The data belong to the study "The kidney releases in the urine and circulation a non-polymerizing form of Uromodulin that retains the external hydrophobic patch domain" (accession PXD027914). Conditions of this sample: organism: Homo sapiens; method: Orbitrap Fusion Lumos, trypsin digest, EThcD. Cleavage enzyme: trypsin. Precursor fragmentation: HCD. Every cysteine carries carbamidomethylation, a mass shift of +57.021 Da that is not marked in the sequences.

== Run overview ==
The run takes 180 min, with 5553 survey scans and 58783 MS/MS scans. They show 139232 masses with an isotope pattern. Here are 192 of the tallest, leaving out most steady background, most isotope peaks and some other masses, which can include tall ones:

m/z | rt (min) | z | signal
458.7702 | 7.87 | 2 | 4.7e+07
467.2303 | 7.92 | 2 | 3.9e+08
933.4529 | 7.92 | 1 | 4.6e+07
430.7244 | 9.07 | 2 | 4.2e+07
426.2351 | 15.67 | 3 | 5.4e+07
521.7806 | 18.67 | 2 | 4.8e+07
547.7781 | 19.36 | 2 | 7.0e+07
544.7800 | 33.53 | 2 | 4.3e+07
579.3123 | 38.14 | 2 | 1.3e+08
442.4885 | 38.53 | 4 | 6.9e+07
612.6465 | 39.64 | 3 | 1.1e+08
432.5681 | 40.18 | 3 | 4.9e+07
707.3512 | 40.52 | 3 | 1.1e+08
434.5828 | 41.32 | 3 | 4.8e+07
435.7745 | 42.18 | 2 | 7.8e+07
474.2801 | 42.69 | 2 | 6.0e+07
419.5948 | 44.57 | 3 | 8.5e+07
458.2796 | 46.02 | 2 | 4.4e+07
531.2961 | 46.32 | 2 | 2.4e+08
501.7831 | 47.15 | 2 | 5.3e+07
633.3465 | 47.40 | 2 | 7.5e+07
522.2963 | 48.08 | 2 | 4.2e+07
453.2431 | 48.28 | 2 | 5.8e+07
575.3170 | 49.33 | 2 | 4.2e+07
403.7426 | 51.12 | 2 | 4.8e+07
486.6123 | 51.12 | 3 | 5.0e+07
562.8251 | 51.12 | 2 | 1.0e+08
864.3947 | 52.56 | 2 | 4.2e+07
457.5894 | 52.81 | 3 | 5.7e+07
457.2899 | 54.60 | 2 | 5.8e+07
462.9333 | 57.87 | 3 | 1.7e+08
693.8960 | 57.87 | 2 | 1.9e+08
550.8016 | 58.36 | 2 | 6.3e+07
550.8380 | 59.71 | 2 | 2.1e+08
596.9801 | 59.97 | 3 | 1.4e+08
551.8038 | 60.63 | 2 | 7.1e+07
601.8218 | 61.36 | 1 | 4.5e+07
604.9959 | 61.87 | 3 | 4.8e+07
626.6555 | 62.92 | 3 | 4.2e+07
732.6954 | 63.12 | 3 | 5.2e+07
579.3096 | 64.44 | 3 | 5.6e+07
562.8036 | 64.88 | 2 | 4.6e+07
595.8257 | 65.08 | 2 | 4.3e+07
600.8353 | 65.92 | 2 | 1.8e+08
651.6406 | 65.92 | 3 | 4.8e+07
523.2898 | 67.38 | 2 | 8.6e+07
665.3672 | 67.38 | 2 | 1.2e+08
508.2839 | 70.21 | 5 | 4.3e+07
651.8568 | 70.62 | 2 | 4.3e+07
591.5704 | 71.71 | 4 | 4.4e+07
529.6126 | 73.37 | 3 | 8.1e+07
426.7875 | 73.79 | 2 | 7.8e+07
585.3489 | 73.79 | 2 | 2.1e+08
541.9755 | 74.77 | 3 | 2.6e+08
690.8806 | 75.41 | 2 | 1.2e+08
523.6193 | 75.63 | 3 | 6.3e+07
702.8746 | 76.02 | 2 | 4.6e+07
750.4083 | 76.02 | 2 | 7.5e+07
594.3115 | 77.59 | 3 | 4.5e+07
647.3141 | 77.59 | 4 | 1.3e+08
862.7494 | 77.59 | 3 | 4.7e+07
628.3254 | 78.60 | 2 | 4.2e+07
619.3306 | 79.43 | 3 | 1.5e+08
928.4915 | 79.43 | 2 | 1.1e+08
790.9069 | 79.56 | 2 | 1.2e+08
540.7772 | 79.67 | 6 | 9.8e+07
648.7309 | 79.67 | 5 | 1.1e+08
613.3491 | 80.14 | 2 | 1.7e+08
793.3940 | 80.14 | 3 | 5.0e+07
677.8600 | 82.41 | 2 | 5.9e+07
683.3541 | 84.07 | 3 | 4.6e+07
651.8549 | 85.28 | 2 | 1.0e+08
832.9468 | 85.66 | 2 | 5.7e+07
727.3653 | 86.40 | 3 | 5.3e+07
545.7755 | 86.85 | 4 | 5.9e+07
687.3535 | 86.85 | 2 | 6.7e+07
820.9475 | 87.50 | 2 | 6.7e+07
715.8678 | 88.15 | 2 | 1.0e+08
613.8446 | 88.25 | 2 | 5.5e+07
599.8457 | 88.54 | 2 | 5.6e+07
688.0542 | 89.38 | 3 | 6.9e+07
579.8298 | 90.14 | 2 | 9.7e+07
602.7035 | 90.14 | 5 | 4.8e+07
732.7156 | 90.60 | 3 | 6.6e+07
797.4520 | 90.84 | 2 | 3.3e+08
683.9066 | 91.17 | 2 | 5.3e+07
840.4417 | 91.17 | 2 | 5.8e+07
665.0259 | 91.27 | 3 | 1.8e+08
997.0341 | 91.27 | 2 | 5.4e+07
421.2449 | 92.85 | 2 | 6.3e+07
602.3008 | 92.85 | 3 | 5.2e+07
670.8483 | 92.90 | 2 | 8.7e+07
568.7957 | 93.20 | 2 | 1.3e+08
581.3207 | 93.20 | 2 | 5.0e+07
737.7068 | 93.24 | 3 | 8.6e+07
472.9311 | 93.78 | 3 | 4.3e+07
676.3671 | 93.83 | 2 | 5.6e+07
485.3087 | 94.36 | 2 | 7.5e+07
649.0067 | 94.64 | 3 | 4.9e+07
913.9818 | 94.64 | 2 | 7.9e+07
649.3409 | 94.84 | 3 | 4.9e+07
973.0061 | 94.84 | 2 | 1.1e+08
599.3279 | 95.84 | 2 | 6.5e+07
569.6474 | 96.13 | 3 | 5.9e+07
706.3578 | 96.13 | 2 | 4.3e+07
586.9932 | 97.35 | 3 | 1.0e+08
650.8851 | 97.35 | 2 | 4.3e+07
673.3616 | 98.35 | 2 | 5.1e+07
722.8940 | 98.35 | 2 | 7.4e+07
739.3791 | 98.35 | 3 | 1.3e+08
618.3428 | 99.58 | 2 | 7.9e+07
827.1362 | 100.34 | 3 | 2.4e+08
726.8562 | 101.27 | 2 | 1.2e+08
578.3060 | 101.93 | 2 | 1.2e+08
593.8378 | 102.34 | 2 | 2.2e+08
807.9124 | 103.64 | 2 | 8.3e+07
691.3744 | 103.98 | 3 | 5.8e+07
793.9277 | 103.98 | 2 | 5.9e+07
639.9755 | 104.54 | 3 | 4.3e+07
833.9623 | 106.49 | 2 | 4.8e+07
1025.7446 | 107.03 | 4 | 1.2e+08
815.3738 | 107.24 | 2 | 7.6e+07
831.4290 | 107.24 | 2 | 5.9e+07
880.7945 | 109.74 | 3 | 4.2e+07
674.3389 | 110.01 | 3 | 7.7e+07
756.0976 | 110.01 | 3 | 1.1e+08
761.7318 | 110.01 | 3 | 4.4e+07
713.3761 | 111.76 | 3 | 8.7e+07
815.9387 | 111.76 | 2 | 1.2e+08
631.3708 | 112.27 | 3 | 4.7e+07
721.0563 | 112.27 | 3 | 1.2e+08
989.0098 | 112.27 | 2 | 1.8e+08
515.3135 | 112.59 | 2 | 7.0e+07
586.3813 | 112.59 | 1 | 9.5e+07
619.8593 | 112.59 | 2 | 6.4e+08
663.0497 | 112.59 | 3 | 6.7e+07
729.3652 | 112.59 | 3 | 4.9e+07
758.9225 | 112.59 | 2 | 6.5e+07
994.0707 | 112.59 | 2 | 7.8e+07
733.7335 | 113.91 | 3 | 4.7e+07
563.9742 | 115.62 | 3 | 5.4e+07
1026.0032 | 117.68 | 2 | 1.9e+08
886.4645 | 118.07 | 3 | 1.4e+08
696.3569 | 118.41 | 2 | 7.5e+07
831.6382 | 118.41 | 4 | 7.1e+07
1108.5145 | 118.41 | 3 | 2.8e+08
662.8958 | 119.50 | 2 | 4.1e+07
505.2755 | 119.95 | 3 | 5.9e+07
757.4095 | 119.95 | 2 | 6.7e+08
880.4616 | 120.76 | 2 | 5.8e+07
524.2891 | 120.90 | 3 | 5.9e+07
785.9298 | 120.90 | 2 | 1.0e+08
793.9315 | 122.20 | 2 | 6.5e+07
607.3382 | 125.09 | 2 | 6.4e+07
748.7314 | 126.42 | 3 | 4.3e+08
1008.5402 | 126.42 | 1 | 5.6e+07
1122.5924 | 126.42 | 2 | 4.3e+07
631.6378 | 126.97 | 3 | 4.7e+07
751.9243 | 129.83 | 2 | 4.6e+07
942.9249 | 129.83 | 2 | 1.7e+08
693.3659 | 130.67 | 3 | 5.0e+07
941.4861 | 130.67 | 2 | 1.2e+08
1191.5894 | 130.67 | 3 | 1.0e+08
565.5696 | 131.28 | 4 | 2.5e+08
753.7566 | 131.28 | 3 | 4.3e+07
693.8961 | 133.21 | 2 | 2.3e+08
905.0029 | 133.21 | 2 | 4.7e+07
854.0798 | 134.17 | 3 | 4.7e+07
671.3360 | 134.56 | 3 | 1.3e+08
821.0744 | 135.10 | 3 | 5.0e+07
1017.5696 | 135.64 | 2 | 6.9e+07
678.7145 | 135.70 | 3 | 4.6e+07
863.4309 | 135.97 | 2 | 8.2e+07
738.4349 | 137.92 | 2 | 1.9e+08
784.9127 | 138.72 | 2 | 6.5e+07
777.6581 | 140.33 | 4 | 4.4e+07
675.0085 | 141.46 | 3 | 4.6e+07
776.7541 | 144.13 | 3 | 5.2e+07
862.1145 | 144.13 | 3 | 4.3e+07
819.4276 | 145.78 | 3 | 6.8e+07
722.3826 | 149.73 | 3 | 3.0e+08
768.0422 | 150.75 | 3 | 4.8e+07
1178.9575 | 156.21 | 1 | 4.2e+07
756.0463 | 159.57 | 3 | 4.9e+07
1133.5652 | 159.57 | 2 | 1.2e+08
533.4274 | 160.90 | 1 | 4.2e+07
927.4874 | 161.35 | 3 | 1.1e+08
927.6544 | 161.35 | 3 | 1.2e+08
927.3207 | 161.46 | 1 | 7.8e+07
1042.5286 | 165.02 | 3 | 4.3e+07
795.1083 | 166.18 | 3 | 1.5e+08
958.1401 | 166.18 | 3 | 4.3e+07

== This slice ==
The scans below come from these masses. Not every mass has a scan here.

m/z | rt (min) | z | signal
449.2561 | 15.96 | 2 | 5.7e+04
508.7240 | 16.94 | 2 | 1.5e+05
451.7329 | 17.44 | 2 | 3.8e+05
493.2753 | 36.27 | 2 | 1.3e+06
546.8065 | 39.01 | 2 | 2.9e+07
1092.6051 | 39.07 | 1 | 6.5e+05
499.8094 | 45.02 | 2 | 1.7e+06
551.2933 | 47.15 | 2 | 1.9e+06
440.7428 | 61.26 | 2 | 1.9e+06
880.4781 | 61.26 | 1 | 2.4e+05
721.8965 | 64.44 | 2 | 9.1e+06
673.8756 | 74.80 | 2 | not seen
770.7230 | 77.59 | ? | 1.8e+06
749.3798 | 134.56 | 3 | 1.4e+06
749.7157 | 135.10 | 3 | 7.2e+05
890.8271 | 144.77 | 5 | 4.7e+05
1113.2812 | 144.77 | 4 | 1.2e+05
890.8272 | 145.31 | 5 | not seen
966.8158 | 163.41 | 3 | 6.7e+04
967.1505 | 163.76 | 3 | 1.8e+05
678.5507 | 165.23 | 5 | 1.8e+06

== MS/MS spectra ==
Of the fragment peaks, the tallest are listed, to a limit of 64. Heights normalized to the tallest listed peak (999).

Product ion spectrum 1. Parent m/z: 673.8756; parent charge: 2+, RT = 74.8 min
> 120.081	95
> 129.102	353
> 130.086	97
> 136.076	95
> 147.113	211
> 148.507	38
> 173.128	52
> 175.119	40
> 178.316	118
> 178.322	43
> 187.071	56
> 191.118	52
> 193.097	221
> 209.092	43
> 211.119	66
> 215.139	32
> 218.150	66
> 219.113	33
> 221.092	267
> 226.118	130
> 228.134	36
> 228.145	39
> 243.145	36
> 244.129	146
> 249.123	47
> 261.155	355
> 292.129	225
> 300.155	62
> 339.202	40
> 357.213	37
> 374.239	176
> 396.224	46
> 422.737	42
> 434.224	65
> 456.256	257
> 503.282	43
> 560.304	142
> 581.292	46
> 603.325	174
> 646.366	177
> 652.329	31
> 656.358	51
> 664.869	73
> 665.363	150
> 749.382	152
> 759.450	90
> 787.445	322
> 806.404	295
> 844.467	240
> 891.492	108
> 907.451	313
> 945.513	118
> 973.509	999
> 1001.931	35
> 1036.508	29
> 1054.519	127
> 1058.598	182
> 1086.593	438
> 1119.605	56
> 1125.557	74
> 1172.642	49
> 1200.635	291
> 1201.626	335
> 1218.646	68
Peak labels:
147.11  y(1) +K
261.16  y(2) +N
374.24  y(3) +L
503.28  y(4) +E
560.30  y(5) +G
891.49  y(8) +FAL
1119.61  y(10) +LD
228.15  b(2) +AR
456.26  b(4) +LD
603.33  b(5) +F
787.45  b(7) +AL
844.47  b(8) +G
422.74  b(8)²⁺
973.51  b(9) +E
1086.59  b(10) +L
1200.64  b(11) +N
129.10  y(1)-H2O
130.09  y(1)-NH3
243.15  y(2)-H2O
244.13  y(2)-NH3
357.21  y(3)-NH3
211.12  b(2)-NH3
759.45  a(7)
945.51  a(9)
1058.60  a(10)
1172.64  a(11)
664.87  prec-H2O²⁺
665.36  prec-NH3²⁺
187.07  int. GE
191.12  int. FA-CO
219.11  int. FA
228.13  int. LN
300.16  int. LGE
120.08  immonium F
Sequences that fit:
1) ARLDFALGELNK (very strong, 99%)

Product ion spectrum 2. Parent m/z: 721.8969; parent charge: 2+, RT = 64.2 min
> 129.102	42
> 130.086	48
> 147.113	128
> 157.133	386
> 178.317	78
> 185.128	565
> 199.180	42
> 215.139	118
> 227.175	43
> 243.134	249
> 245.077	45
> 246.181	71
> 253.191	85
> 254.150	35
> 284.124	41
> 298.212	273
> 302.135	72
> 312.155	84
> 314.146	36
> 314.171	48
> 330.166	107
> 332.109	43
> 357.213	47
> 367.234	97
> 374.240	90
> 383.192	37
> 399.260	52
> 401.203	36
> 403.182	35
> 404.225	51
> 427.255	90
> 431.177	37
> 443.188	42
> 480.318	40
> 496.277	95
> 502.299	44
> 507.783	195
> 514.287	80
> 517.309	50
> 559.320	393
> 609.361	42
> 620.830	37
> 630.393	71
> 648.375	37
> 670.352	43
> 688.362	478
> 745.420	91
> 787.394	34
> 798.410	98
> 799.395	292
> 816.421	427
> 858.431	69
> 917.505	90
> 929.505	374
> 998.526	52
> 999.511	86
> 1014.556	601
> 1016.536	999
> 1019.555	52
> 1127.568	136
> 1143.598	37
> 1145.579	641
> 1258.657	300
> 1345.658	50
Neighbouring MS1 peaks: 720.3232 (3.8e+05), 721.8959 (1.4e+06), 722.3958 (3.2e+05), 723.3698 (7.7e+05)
Peak labels:
147.11  y(1) +K
246.18  y(2) +V
374.24  y(3) +Q
502.30  y(4) +Q
559.32  y(5) +G
688.36  y(6) +E
816.42  y(7) +Q
929.51  y(8) +L
1016.54  y(9) +S
1145.58  y(10) +E
1258.66  y(11) +L
185.13  b(2) +AL
298.21  b(3) +L
427.26  b(4) +E
514.29  b(5) +S
129.10  y(1)-H2O
130.09  y(1)-NH3
357.21  y(3)-NH3
670.35  y(6)-H2O
798.41  y(7)-H2O
799.40  y(7)-NH3
998.53  y(9)-H2O
999.51  y(9)-NH3
1127.57  y(10)-H2O
620.83  y(11)-H2O²⁺
496.28  b(5)-H2O
609.36  b(6)-H2O
157.13  a(2)
399.26  a(4)
199.18  int. LL-CO
215.14  int. LE-CO
227.18  int. LL
243.13  int. LE
312.16  int. LES-H2O
314.15  int. GQQ
330.17  int. LES
443.19  int. QEGQ
Sequences that fit:
1) ALLESLQEGQQVK (very strong, 99%)

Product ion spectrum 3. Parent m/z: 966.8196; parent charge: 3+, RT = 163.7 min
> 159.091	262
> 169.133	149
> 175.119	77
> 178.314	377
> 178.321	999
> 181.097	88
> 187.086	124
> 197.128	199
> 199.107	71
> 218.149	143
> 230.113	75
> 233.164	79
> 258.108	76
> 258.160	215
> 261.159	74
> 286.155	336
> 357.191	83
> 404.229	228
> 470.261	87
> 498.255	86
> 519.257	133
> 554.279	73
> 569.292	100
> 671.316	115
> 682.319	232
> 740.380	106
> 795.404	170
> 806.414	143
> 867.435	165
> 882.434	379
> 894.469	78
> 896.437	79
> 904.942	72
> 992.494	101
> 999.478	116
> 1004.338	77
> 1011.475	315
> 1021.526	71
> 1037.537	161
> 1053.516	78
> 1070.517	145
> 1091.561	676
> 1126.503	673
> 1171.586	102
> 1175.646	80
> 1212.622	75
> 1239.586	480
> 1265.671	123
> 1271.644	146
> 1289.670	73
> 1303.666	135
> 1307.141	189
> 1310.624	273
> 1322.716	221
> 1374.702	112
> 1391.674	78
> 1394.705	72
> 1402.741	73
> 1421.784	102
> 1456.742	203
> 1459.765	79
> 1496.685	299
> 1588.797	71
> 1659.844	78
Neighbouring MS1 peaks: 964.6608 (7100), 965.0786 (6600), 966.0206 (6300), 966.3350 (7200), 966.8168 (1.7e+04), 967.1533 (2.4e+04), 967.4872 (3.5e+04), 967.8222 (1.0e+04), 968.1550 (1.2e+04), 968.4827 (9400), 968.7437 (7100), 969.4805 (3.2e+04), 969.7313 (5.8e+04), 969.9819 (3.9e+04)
Peak labels:
218.15  y(2) +AK
404.23  y(3) +W
519.26  y(4) +D
682.32  y(5) +Y
795.40  y(6) +L
882.43  y(7) +S
1011.48  y(8) +E
1126.50  y(9) +D
1239.59  y(10) +L
1310.62  y(11) +A
1496.69  y(13) +GE
1307.14  y(24)²⁺
286.16  b(2) +VW
357.19  b(3) +A
1091.56  b(10)
1289.67  b(12) +PT
1402.74  b(13) +L
1459.77  b(14) +G
1588.80  b(15) +E
1659.84  b(16) +A
1391.67  y(25)-NH3²⁺
1171.59  b(11)-NH3
258.16  a(2)
181.10  int. PT-H2O
199.11  int. PT
258.11  int. GEA
470.26  int. NEII
498.26  int. PTLGE
569.29  int. PTLGEA
159.09  immonium W
Sequences that fit:
1) VWANEIIHGAPTLGEALDESLYDWAK (very strong, 99%)

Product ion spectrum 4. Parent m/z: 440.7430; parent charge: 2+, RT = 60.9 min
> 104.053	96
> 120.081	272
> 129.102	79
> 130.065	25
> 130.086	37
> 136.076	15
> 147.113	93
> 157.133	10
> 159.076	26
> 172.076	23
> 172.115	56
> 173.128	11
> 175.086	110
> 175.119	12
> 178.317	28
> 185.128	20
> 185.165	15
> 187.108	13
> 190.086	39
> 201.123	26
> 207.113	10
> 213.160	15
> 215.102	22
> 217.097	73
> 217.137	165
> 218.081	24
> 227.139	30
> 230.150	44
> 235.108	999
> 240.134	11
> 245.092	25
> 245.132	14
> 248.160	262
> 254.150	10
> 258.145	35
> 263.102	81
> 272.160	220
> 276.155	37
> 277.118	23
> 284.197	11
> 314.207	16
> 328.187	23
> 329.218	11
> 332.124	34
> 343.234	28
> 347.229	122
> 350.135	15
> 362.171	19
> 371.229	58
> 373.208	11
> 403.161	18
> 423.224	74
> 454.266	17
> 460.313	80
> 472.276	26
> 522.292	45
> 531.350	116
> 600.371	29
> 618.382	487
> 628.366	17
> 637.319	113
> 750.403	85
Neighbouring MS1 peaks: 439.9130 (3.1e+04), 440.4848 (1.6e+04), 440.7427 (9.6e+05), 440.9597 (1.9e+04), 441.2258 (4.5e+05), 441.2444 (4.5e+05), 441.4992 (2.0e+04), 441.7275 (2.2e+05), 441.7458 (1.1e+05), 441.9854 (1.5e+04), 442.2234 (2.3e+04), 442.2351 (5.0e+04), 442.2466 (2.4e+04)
Peak labels:
147.11  y(1) +K
248.16  y(2) +T
347.23  y(3) +V
460.31  y(4) +L
531.35  y(5) +A
618.38  y(6) +S
263.10  b(2) +DF
350.14  b(3) +S
129.10  y(1)-H2O
130.09  y(1)-NH3
230.15  y(2)-H2O
329.22  y(3)-H2O
600.37  y(6)-H2O
245.09  b(2)-H2O
332.12  b(3)-H2O
403.16  b(4)-H2O
235.11  a(2)
157.13  int. AL-CO
159.08  int. SA
173.13  int. VT-CO
185.13  int. AL
185.17  int. LV-CO
201.12  int. VT
213.16  int. LV
254.15  int. SAL-H2O
272.16  int. SAL
284.20  int. ALV
314.21  int. LVT
371.23  int. SALV
120.08  immonium F
Sequences that fit:
1) DFSALVTK (very strong, 99%)
Probable co-eluting peptide: MLDVFEK/2 at m/z 441.23, with b(2) 245.13, y(2) 276.16, y(3) 423.22, y(4) 522.29, y(5) 637.32, y(6) 750.40

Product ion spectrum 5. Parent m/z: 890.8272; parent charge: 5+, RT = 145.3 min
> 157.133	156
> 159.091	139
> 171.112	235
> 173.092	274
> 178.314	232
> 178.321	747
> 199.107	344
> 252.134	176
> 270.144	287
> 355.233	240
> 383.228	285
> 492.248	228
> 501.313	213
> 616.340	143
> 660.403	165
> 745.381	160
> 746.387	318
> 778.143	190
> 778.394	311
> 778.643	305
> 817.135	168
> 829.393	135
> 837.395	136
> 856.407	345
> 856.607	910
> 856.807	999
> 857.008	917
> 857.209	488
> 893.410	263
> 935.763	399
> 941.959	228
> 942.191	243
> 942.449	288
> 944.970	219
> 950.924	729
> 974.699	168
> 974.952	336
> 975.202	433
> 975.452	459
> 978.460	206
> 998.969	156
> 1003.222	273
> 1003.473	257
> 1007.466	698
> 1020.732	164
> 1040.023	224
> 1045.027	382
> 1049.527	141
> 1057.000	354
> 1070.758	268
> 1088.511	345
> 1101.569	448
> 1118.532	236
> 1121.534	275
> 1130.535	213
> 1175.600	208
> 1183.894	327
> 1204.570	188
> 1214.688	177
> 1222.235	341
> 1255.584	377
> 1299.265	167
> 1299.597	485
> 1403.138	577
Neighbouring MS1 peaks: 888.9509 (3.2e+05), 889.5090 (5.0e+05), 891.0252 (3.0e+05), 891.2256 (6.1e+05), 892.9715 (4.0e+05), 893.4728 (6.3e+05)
Peak labels:
501.31  y(5)
616.34  y(6) +D
745.38  y(7) +E
492.25  y(9)²⁺ +TH
893.41  y(15)²⁺
950.92  y(16)²⁺ +D
1007.47  y(17)²⁺ +L
1057.00  y(18)²⁺ +V
1130.54  y(19)²⁺ +F
1403.14  y(24)²⁺
935.76  y(24)³⁺
978.46  y(25)³⁺ +K
1121.53  y(29)³⁺
1255.58  y(32)³⁺ +TDW
1299.27  y(33)³⁺ +M
856.41  y(37)⁵⁺
173.09  b(2) +TA
270.14  b(3) +P
1088.51  b(10)
252.13  b(3)-H2O
383.23  int. PTAI
159.09  immonium W
856.61  y(37)⁵⁺ iso1
856.81  y(37)⁵⁺ iso2
857.01  y(37)⁵⁺ iso3
1299.60  y(33)³⁺ iso1
Sequences that fit:
1) TAPTAIMTDWVTTQKPADDFFVLDECELRDTHEDGGIVR (strong, 90%)

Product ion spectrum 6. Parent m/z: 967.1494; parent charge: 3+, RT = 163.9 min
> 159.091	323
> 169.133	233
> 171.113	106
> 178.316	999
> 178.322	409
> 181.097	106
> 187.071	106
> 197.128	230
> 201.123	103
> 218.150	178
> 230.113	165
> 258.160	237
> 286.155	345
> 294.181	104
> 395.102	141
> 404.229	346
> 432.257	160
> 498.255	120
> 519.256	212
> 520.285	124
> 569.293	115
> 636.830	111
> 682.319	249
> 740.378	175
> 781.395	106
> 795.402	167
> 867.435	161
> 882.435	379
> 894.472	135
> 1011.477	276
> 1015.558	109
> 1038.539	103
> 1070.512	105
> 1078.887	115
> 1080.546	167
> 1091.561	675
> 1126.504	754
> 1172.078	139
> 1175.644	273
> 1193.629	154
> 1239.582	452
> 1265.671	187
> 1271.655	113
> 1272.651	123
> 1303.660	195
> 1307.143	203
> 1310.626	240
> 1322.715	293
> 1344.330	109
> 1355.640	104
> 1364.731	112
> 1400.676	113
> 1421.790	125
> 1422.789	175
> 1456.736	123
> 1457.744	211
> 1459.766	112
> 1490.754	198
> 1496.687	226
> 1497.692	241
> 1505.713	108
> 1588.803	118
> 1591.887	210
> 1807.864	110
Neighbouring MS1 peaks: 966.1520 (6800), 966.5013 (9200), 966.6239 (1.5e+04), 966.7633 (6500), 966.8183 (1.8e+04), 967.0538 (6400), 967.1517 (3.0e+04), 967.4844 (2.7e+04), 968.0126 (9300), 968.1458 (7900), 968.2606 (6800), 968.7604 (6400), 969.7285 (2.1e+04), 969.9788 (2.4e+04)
Peak labels:
218.15  y(2) +AK
404.23  y(3) +W
519.26  y(4) +D
682.32  y(5) +Y
795.40  y(6) +L
882.44  y(7) +S
1011.48  y(8) +E
1126.50  y(9) +D
1239.58  y(10) +L
1310.63  y(11) +A
1496.69  y(13) +GE
1807.86  y(16) +PTL
1307.14  y(24)²⁺
286.16  b(2) +VW
1091.56  b(10)
1459.77  b(14)
1588.80  b(15) +E
201.12  y(2)-NH3
1271.66  b(12)-H2O
258.16  a(2)
171.11  int. LG
187.07  int. GE
498.26  int. PTLGE
569.29  int. PTLGEA
159.09  immonium W
1272.65  b(12)-H2O iso1
1497.69  y(13) iso1
Sequences that fit:
1) VWANEIIHGAPTLGEALDESLYDWAK with an M+1 precursor (very strong, 99%)

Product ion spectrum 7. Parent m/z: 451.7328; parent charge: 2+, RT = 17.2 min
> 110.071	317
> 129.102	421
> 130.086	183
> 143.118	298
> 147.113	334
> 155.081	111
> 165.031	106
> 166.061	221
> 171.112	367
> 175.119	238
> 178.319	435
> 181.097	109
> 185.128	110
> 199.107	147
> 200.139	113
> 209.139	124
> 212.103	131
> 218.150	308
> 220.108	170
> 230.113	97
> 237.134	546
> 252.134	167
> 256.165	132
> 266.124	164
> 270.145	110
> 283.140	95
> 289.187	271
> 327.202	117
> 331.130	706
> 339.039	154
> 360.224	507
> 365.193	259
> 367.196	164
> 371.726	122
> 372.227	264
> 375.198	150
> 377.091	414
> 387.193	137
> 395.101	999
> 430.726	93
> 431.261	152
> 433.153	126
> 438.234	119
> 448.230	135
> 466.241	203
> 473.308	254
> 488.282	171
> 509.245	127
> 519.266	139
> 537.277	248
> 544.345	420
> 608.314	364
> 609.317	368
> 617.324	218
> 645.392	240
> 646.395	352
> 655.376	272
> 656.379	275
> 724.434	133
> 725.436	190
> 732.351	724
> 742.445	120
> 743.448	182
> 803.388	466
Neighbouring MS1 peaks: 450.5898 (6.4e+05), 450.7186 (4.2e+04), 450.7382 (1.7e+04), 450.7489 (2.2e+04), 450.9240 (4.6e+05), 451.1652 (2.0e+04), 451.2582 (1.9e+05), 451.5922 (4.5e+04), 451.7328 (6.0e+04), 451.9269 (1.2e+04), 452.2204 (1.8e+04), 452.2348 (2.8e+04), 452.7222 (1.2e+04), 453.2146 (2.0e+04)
Peak labels:
175.12  y(1) +R
375.20  y(3) +AE
488.28  y(4) +L
617.32  y(5) +E
732.35  y(6) +D
803.39  y(7) +A
171.11  b(2) +VA
143.12  a(2)
Sequences that fit:
1) VADELAER (very strong, 99%)
Probable co-eluting peptide: VHQTAAPTAIAAAK/3 at m/z 450.59, with y(1) 147.11, y(2) 218.15, b(2) 237.13, y(3) 289.19, y(4) 360.22, b(3) 365.19, b(4) 466.24, y(5) 473.31, b(5) 537.28, y(6) 544.35, b(6) 608.31, y(7) 645.39, y(8) 742.45

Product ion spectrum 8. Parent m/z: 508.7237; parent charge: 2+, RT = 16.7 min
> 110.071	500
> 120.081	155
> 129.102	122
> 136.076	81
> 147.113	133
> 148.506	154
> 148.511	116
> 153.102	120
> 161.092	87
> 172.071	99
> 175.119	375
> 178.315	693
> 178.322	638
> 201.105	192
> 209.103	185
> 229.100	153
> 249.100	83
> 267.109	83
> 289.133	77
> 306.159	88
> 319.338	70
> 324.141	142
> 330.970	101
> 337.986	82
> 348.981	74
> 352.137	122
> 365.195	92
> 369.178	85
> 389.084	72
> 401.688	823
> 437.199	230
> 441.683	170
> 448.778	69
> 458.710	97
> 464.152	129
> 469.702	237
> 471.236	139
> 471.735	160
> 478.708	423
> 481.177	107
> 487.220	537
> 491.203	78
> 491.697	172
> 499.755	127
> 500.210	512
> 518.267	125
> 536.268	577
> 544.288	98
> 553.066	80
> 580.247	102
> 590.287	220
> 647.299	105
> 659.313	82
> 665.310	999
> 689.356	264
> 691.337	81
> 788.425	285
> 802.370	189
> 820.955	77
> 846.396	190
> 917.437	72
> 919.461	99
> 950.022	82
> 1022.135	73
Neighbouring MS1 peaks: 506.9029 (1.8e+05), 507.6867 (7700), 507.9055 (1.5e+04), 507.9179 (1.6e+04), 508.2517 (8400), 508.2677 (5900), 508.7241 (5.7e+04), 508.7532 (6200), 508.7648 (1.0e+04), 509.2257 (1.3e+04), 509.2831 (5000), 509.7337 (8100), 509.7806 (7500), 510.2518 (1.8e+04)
Peak labels: -
Sequences that fit: unknown

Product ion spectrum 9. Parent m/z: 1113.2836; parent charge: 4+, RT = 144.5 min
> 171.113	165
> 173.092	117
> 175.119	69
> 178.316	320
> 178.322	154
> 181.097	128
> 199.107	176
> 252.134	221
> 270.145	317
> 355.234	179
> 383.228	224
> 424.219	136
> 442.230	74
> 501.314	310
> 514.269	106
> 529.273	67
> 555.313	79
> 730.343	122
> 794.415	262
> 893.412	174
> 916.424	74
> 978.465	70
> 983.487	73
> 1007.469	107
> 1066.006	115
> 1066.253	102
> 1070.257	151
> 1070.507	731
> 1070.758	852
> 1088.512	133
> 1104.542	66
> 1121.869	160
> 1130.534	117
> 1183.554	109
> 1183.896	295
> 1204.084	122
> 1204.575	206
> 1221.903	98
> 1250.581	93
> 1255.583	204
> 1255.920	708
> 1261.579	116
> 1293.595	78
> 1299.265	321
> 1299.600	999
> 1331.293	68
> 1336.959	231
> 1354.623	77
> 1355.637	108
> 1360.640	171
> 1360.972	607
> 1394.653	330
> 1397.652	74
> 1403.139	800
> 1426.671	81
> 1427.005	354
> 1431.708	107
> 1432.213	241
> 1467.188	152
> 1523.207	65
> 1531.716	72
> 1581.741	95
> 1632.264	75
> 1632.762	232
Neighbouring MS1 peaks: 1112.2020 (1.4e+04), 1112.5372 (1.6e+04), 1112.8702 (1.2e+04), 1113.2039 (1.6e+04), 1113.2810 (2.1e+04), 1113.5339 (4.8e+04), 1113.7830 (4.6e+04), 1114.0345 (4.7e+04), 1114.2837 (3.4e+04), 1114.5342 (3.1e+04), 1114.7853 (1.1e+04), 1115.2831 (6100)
The same neutral mass as scan 5, at another charge. Recurring here: scan 5's y(5), y(15)²⁺, y(17)²⁺, y(19)²⁺, y(24)²⁺, y(25)³⁺, y(32)³⁺ and y(33)³⁺.
Peak labels:
175.12  y(1) +R
501.31  y(5)
983.49  y(9)
893.41  y(15)²⁺
1007.47  y(17)²⁺ +LD
1130.53  y(19)²⁺ +FV
1261.58  y(21)²⁺ +DF
1354.62  y(23)²⁺ +AD
1403.14  y(24)²⁺ +P
1467.19  y(25)²⁺ +K
978.47  y(25)³⁺
1581.74  y(27)²⁺ +TQ
1632.26  y(28)²⁺ +T
1183.55  y(30)³⁺ +WV
1221.90  y(31)³⁺ +D
1255.58  y(32)³⁺ +T
1299.27  y(33)³⁺ +M
1336.96  y(34)³⁺ +I
1360.64  y(35)³⁺ +A
1426.67  y(37)³⁺ +PT
1070.26  y(37)⁴⁺
173.09  b(2) +TA
270.15  b(3) +P
442.23  b(5) +TA
555.31  b(6) +I
1088.51  b(10)
252.13  b(3)-H2O
424.22  b(5)-H2O
171.11  int. GI
181.10  int. PT-H2O
199.11  int. PT
383.23  int. PTAI
514.27  int. PTAIM
1070.51  y(37)⁴⁺ iso1
1070.76  y(37)⁴⁺ iso2
1183.90  y(30)³⁺ iso1
1255.92  y(32)³⁺ iso1
1299.60  y(33)³⁺ iso1
1360.97  y(35)³⁺ iso1
1427.01  y(37)³⁺ iso1
1632.76  y(28)²⁺ iso1
Sequences that fit:
1) TAPTAIMTDWVTTQKPADDFFVLDECELRDTHEDGGIVR (very strong, 99%)

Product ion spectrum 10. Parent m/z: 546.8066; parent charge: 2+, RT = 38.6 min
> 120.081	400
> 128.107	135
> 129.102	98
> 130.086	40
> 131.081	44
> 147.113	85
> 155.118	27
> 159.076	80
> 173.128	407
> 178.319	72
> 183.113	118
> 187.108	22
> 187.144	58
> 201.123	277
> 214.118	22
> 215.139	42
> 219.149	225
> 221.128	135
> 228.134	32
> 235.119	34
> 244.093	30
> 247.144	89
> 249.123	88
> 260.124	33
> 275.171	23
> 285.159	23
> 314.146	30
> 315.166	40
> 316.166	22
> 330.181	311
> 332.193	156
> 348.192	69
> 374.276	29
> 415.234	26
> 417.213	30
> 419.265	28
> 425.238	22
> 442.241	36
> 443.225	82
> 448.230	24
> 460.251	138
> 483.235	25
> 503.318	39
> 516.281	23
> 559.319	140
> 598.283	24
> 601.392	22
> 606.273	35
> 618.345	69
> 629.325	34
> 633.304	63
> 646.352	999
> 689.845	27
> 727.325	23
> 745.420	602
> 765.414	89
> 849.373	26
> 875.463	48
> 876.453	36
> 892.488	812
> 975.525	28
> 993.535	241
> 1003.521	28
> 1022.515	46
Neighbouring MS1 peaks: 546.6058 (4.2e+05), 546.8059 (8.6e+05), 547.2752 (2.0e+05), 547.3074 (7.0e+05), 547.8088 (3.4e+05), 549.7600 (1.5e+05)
Peak labels:
147.11  y(1) +K
275.17  y(2) +Q
332.19  y(3) +G
460.25  y(4) +Q
559.32  y(5) +V
646.35  y(6) +S
745.42  y(7) +V
892.49  y(8) +F
993.54  y(9) +T
201.12  b(2) +VT
348.19  b(3) +F
129.10  y(1)-H2O
130.09  y(1)-NH3
315.17  y(3)-NH3
442.24  y(4)-H2O
443.23  y(4)-NH3
629.33  y(6)-NH3
875.46  y(8)-NH3
975.53  y(9)-H2O
183.11  b(2)-H2O
330.18  b(3)-H2O
516.28  b(5)-H2O
173.13  a(2)
187.11  int. VS
219.15  int. FV-CO
221.13  int. TF-CO
228.13  int. VQ
247.14  int. FV
249.12  int. TF
314.15  int. QGQ
120.08  immonium F
Sequences that fit:
1) VTFVSVQGQK (very strong, 99%)
Probable co-eluting peptide: TGTLNEEQFDEKVK/3 at m/z 546.61, with b(2) 159.08, b(3) 260.12, y(3) 374.28, y(4) 503.32, y(5) 618.35, y(6) 765.41, y(8) 1022.52

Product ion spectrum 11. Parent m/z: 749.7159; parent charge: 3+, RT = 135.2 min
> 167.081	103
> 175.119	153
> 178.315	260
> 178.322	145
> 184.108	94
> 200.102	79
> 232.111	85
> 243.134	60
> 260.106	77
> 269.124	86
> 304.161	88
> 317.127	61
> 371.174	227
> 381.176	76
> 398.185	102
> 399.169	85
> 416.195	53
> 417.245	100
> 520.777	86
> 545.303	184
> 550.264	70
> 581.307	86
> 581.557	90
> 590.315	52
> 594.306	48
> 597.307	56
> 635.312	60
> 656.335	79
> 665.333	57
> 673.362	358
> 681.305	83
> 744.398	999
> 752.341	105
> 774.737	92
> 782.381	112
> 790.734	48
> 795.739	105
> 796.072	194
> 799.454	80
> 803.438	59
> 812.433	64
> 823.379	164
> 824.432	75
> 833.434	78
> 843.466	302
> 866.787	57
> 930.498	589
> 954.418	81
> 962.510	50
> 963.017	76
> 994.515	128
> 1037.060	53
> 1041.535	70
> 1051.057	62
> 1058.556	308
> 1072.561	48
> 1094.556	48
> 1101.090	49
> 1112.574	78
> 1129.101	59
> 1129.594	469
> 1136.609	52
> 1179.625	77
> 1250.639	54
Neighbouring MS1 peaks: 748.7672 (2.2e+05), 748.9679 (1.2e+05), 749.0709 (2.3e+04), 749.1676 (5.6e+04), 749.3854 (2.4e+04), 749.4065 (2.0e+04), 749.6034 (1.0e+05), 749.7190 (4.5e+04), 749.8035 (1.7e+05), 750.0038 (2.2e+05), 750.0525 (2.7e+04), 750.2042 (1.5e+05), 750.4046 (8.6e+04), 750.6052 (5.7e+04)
Peak labels:
550.26  y(5)
681.31  y(6) +M
752.34  y(7) +A
823.38  y(8) +A
954.42  y(9) +M
243.13  b(2) +IE
799.45  b(7)
1179.63  b(11)
590.32  b(11)²⁺
581.31  b(11)-H2O²⁺
Sequences that fit:
1) IEIKDISPPADLMAAMSGQMK with an M+1 precursor (strong, 90%)

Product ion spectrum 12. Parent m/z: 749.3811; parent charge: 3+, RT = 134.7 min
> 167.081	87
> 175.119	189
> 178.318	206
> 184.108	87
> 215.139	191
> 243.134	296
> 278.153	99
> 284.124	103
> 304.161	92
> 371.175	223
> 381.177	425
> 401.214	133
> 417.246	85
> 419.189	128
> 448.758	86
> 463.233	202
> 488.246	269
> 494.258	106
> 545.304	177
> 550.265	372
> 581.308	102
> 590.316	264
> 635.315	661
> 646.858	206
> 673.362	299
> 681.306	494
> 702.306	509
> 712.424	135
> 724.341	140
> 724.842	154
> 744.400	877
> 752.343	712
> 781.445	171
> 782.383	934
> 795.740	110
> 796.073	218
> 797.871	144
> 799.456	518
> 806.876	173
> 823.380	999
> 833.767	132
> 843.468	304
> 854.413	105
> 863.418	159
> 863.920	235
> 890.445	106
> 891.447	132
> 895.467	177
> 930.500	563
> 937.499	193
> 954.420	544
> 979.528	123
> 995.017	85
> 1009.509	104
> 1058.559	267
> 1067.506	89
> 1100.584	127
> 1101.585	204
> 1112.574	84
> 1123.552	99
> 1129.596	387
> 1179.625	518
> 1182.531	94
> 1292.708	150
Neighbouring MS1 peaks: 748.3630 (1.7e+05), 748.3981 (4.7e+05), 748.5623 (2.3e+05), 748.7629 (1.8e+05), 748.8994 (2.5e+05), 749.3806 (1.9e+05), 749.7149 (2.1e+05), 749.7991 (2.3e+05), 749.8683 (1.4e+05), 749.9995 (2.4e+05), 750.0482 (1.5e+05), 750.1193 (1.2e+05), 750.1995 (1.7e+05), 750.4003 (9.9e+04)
Peak labels:
278.15  y(2) +MK
463.23  y(4) +GQ
550.27  y(5) +S
681.31  y(6) +M
752.34  y(7) +A
823.38  y(8) +A
954.42  y(9) +M
1067.51  y(10) +L
1182.53  y(11) +D
724.34  y(14)²⁺ +PPA
243.13  b(2) +IE
712.42  b(6)
799.46  b(7) +S
448.76  b(8)²⁺ +P
1179.63  b(11) +PAD
590.32  b(11)²⁺
1292.71  b(12) +L
646.86  b(12)²⁺
781.45  b(7)-H2O
581.31  b(11)-H2O²⁺
215.14  a(2)
284.12  int. PAD
381.18  int. PPAD
494.26  int. PPADL
724.84  y(14)²⁺ iso1
Sequences that fit:
1) IEIKDISPPADLMAAMSGQMK (very strong, 99%)
Probable co-eluting peptide: QMGVPVHINIEEIRKPELDGM[Oxidation]LVAQSVAQQLER/5 at m/z 749.60, with y(1) 175.12, y(2) 304.16, y(3) 417.25, y(4) 545.30, y(5) 673.36, y(6) 744.40, y(7) 843.47, y(8) 930.50, y(9) 1058.56, y(10) 1129.60

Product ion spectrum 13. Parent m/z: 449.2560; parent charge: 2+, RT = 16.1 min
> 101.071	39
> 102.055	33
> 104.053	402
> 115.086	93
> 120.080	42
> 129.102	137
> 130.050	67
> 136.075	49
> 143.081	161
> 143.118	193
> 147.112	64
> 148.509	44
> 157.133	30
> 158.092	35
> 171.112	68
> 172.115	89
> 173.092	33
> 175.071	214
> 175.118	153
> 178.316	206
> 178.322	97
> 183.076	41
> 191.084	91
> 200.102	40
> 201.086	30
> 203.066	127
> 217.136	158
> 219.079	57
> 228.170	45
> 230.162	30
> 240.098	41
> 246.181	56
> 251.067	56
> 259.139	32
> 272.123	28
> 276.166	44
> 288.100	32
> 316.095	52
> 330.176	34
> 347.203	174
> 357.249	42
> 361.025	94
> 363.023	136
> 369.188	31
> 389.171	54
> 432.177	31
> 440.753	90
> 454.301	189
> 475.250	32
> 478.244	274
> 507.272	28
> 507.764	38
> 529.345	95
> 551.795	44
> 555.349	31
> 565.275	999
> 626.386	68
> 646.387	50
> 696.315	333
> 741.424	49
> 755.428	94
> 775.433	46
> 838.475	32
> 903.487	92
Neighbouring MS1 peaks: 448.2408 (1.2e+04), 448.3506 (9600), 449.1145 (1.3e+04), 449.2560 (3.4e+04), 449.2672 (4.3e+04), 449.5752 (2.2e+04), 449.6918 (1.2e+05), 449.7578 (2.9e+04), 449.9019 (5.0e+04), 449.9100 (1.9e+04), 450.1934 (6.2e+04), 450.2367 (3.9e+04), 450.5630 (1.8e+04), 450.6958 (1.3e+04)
Peak labels:
147.11  y(1) +K
357.25  y(3) +PI
454.30  y(4) +P
555.35  y(5) +T
626.39  y(6) +A
755.43  y(7) +E
143.08  b(2) +AA
272.12  b(3) +E
129.10  y(1)-H2O
115.09  a(2)
102.06  immonium E
Sequences that fit:
1) AAEATPPIK (strong, 90%)
Probable co-eluting peptide: DSMSMATR/2 at m/z 449.69, with y(1) 175.12, b(2) 203.07, y(2) 276.17, y(3) 347.20, y(4) 478.24, y(5) 565.28, y(6) 696.32

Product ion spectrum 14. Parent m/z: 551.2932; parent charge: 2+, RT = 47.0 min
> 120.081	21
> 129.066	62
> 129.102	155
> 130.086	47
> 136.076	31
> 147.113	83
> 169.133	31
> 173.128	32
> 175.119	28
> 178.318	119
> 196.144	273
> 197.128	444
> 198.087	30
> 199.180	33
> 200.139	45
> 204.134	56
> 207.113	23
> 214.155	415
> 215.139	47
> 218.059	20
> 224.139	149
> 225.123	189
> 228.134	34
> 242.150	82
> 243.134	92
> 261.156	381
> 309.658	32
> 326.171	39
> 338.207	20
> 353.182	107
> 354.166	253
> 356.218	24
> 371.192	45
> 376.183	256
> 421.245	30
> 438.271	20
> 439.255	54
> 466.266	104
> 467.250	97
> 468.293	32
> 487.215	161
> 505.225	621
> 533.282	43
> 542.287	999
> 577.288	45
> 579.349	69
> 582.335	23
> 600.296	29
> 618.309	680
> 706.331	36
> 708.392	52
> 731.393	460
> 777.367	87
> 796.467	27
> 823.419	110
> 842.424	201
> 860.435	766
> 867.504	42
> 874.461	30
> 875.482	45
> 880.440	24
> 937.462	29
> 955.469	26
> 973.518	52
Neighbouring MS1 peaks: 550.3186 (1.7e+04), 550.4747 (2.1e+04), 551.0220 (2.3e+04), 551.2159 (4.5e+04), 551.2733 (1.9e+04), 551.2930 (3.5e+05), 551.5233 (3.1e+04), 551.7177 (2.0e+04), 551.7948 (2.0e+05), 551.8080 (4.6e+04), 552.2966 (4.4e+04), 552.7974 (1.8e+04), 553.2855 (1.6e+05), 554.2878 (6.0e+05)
Peak labels:
147.11  y(1) +K
204.13  y(2) +G
261.16  y(3) +G
376.18  y(4) +D
505.23  y(5) +E
618.31  y(6) +I
309.66  y(6)²⁺
731.39  y(7) +L
860.44  y(8) +E
973.52  y(9) +I
242.15  b(2) +QI
371.19  b(3) +E
955.47  b(9)
129.10  y(1)-H2O
130.09  y(1)-NH3
487.22  y(5)-H2O
600.30  y(6)-H2O
842.42  y(8)-H2O
224.14  b(2)-H2O
225.12  b(2)-NH3
353.18  b(3)-H2O
354.17  b(3)-NH3
466.27  b(4)-H2O
467.25  b(4)-NH3
579.35  b(5)-H2O
708.39  b(6)-H2O
823.42  b(7)-H2O
880.44  b(8)-H2O
937.46  b(9)-H2O
214.16  a(2)
542.29  prec-H2O²⁺
215.14  int. IE-CO
243.13  int. IE
338.21  int. IEL-H2O
356.22  int. IEL
Sequences that fit:
1) QIELIEDGGK (very strong, 99%)

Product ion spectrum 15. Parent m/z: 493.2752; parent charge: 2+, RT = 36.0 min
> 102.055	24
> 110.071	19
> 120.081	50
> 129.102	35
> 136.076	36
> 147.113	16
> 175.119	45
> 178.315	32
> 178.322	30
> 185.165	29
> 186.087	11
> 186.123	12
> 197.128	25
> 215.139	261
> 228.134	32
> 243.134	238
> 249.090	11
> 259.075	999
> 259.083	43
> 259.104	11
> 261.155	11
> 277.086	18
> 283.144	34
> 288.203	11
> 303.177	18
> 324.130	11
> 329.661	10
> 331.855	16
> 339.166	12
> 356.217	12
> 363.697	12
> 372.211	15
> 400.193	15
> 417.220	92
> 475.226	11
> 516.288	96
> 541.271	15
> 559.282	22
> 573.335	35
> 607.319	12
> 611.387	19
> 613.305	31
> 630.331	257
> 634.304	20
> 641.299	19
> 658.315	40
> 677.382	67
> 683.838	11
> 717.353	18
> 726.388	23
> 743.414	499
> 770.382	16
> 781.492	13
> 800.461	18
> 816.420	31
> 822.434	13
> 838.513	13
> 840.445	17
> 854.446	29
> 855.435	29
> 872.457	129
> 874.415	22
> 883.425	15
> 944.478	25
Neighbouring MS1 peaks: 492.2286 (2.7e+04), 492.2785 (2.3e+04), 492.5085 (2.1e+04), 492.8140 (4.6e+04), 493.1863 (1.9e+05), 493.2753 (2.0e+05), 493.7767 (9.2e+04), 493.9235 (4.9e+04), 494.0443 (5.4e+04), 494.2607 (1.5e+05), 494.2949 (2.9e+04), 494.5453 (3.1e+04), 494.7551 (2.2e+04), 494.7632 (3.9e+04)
Peak labels:
175.12  y(1) +R
303.18  y(2) +Q
417.22  y(3) +N
516.29  y(4) +V
630.33  y(5) +N
743.41  y(6) +L
372.21  y(6)²⁺
872.46  y(7) +E
243.13  b(2) +LE
356.22  b(3) +L
400.19  y(3)-NH3
613.31  y(5)-NH3
726.39  y(6)-NH3
363.70  y(6)-NH3²⁺
854.45  y(7)-H2O
855.44  y(7)-NH3
215.14  a(2)
228.13  int. LN
102.06  immonium E
Sequences that fit:
1) LELNVNQR (very strong, 99%)

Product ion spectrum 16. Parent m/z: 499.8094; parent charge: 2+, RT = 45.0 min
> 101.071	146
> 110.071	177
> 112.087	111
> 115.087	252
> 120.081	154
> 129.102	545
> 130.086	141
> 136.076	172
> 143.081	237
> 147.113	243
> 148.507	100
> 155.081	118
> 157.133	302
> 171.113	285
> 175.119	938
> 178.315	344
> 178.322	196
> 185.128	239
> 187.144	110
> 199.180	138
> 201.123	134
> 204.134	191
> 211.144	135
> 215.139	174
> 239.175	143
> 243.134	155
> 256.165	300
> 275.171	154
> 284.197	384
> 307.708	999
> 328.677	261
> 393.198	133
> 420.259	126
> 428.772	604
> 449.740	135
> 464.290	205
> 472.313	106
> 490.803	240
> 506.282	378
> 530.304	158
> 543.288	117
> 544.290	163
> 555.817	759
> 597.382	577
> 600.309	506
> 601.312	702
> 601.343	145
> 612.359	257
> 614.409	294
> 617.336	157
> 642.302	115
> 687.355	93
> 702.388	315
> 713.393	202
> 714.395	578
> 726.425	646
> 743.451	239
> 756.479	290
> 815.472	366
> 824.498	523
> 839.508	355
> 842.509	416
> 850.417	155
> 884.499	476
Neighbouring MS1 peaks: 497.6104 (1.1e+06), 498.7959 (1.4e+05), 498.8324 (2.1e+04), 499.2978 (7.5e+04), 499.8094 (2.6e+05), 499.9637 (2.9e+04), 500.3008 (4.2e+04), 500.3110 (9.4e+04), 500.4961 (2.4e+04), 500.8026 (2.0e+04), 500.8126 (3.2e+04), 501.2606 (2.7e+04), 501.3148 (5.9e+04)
Peak labels:
175.12  y(1) +R
614.41  y(5)
307.71  y(5)²⁺
743.45  y(6) +E
428.77  y(7)²⁺ +L
464.29  y(8)²⁺ +A
143.08  b(2) +AA
256.17  b(3) +L
824.50  b(8)
597.38  y(5)-NH3
726.43  y(6)-NH3
839.51  y(7)-NH3
420.26  y(7)-NH3²⁺
115.09  a(2)
490.80  prec-H2O²⁺
284.20  int. GLL
112.09  immonium R-NH3
Sequences that fit:
1) AALEGLLRR (moderate, 75%)
2) AALEGLIRR (very weak, 10%)
3) something unlisted (very weak, 15%)
Leucine and isoleucine cannot be told apart here.

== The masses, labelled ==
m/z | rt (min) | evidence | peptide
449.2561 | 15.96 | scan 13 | AAEATPPIK
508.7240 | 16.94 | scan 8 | not assigned
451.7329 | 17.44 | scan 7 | VADELAER
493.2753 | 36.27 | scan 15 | LELNVNQR
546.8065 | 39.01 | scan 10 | VTFVSVQGQK
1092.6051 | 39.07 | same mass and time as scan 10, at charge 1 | VTFVSVQGQK
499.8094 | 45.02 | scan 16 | AALEGLLRR (I or L uncertain)
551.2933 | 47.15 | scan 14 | QIELIEDGGK
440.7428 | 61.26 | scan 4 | DFSALVTK
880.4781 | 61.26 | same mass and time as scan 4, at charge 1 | DFSALVTK
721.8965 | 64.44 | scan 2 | ALLESLQEGQQVK
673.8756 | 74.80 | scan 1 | ARLDFALGELNK
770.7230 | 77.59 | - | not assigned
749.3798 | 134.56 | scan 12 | IEIKDISPPADLMAAMSGQMK
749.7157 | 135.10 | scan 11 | IEIKDISPPADLMAAMSGQMK with an M+1 precursor
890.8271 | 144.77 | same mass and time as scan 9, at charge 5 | TAPTAIMTDWVTTQKPADDFFVLDECELRDTHEDGGIVR
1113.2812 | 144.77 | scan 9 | TAPTAIMTDWVTTQKPADDFFVLDECELRDTHEDGGIVR
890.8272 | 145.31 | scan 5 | TAPTAIMTDWVTTQKPADDFFVLDECELRDTHEDGGIVR
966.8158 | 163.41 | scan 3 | VWANEIIHGAPTLGEALDESLYDWAK
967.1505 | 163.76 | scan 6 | VWANEIIHGAPTLGEALDESLYDWAK with an M+1 precursor
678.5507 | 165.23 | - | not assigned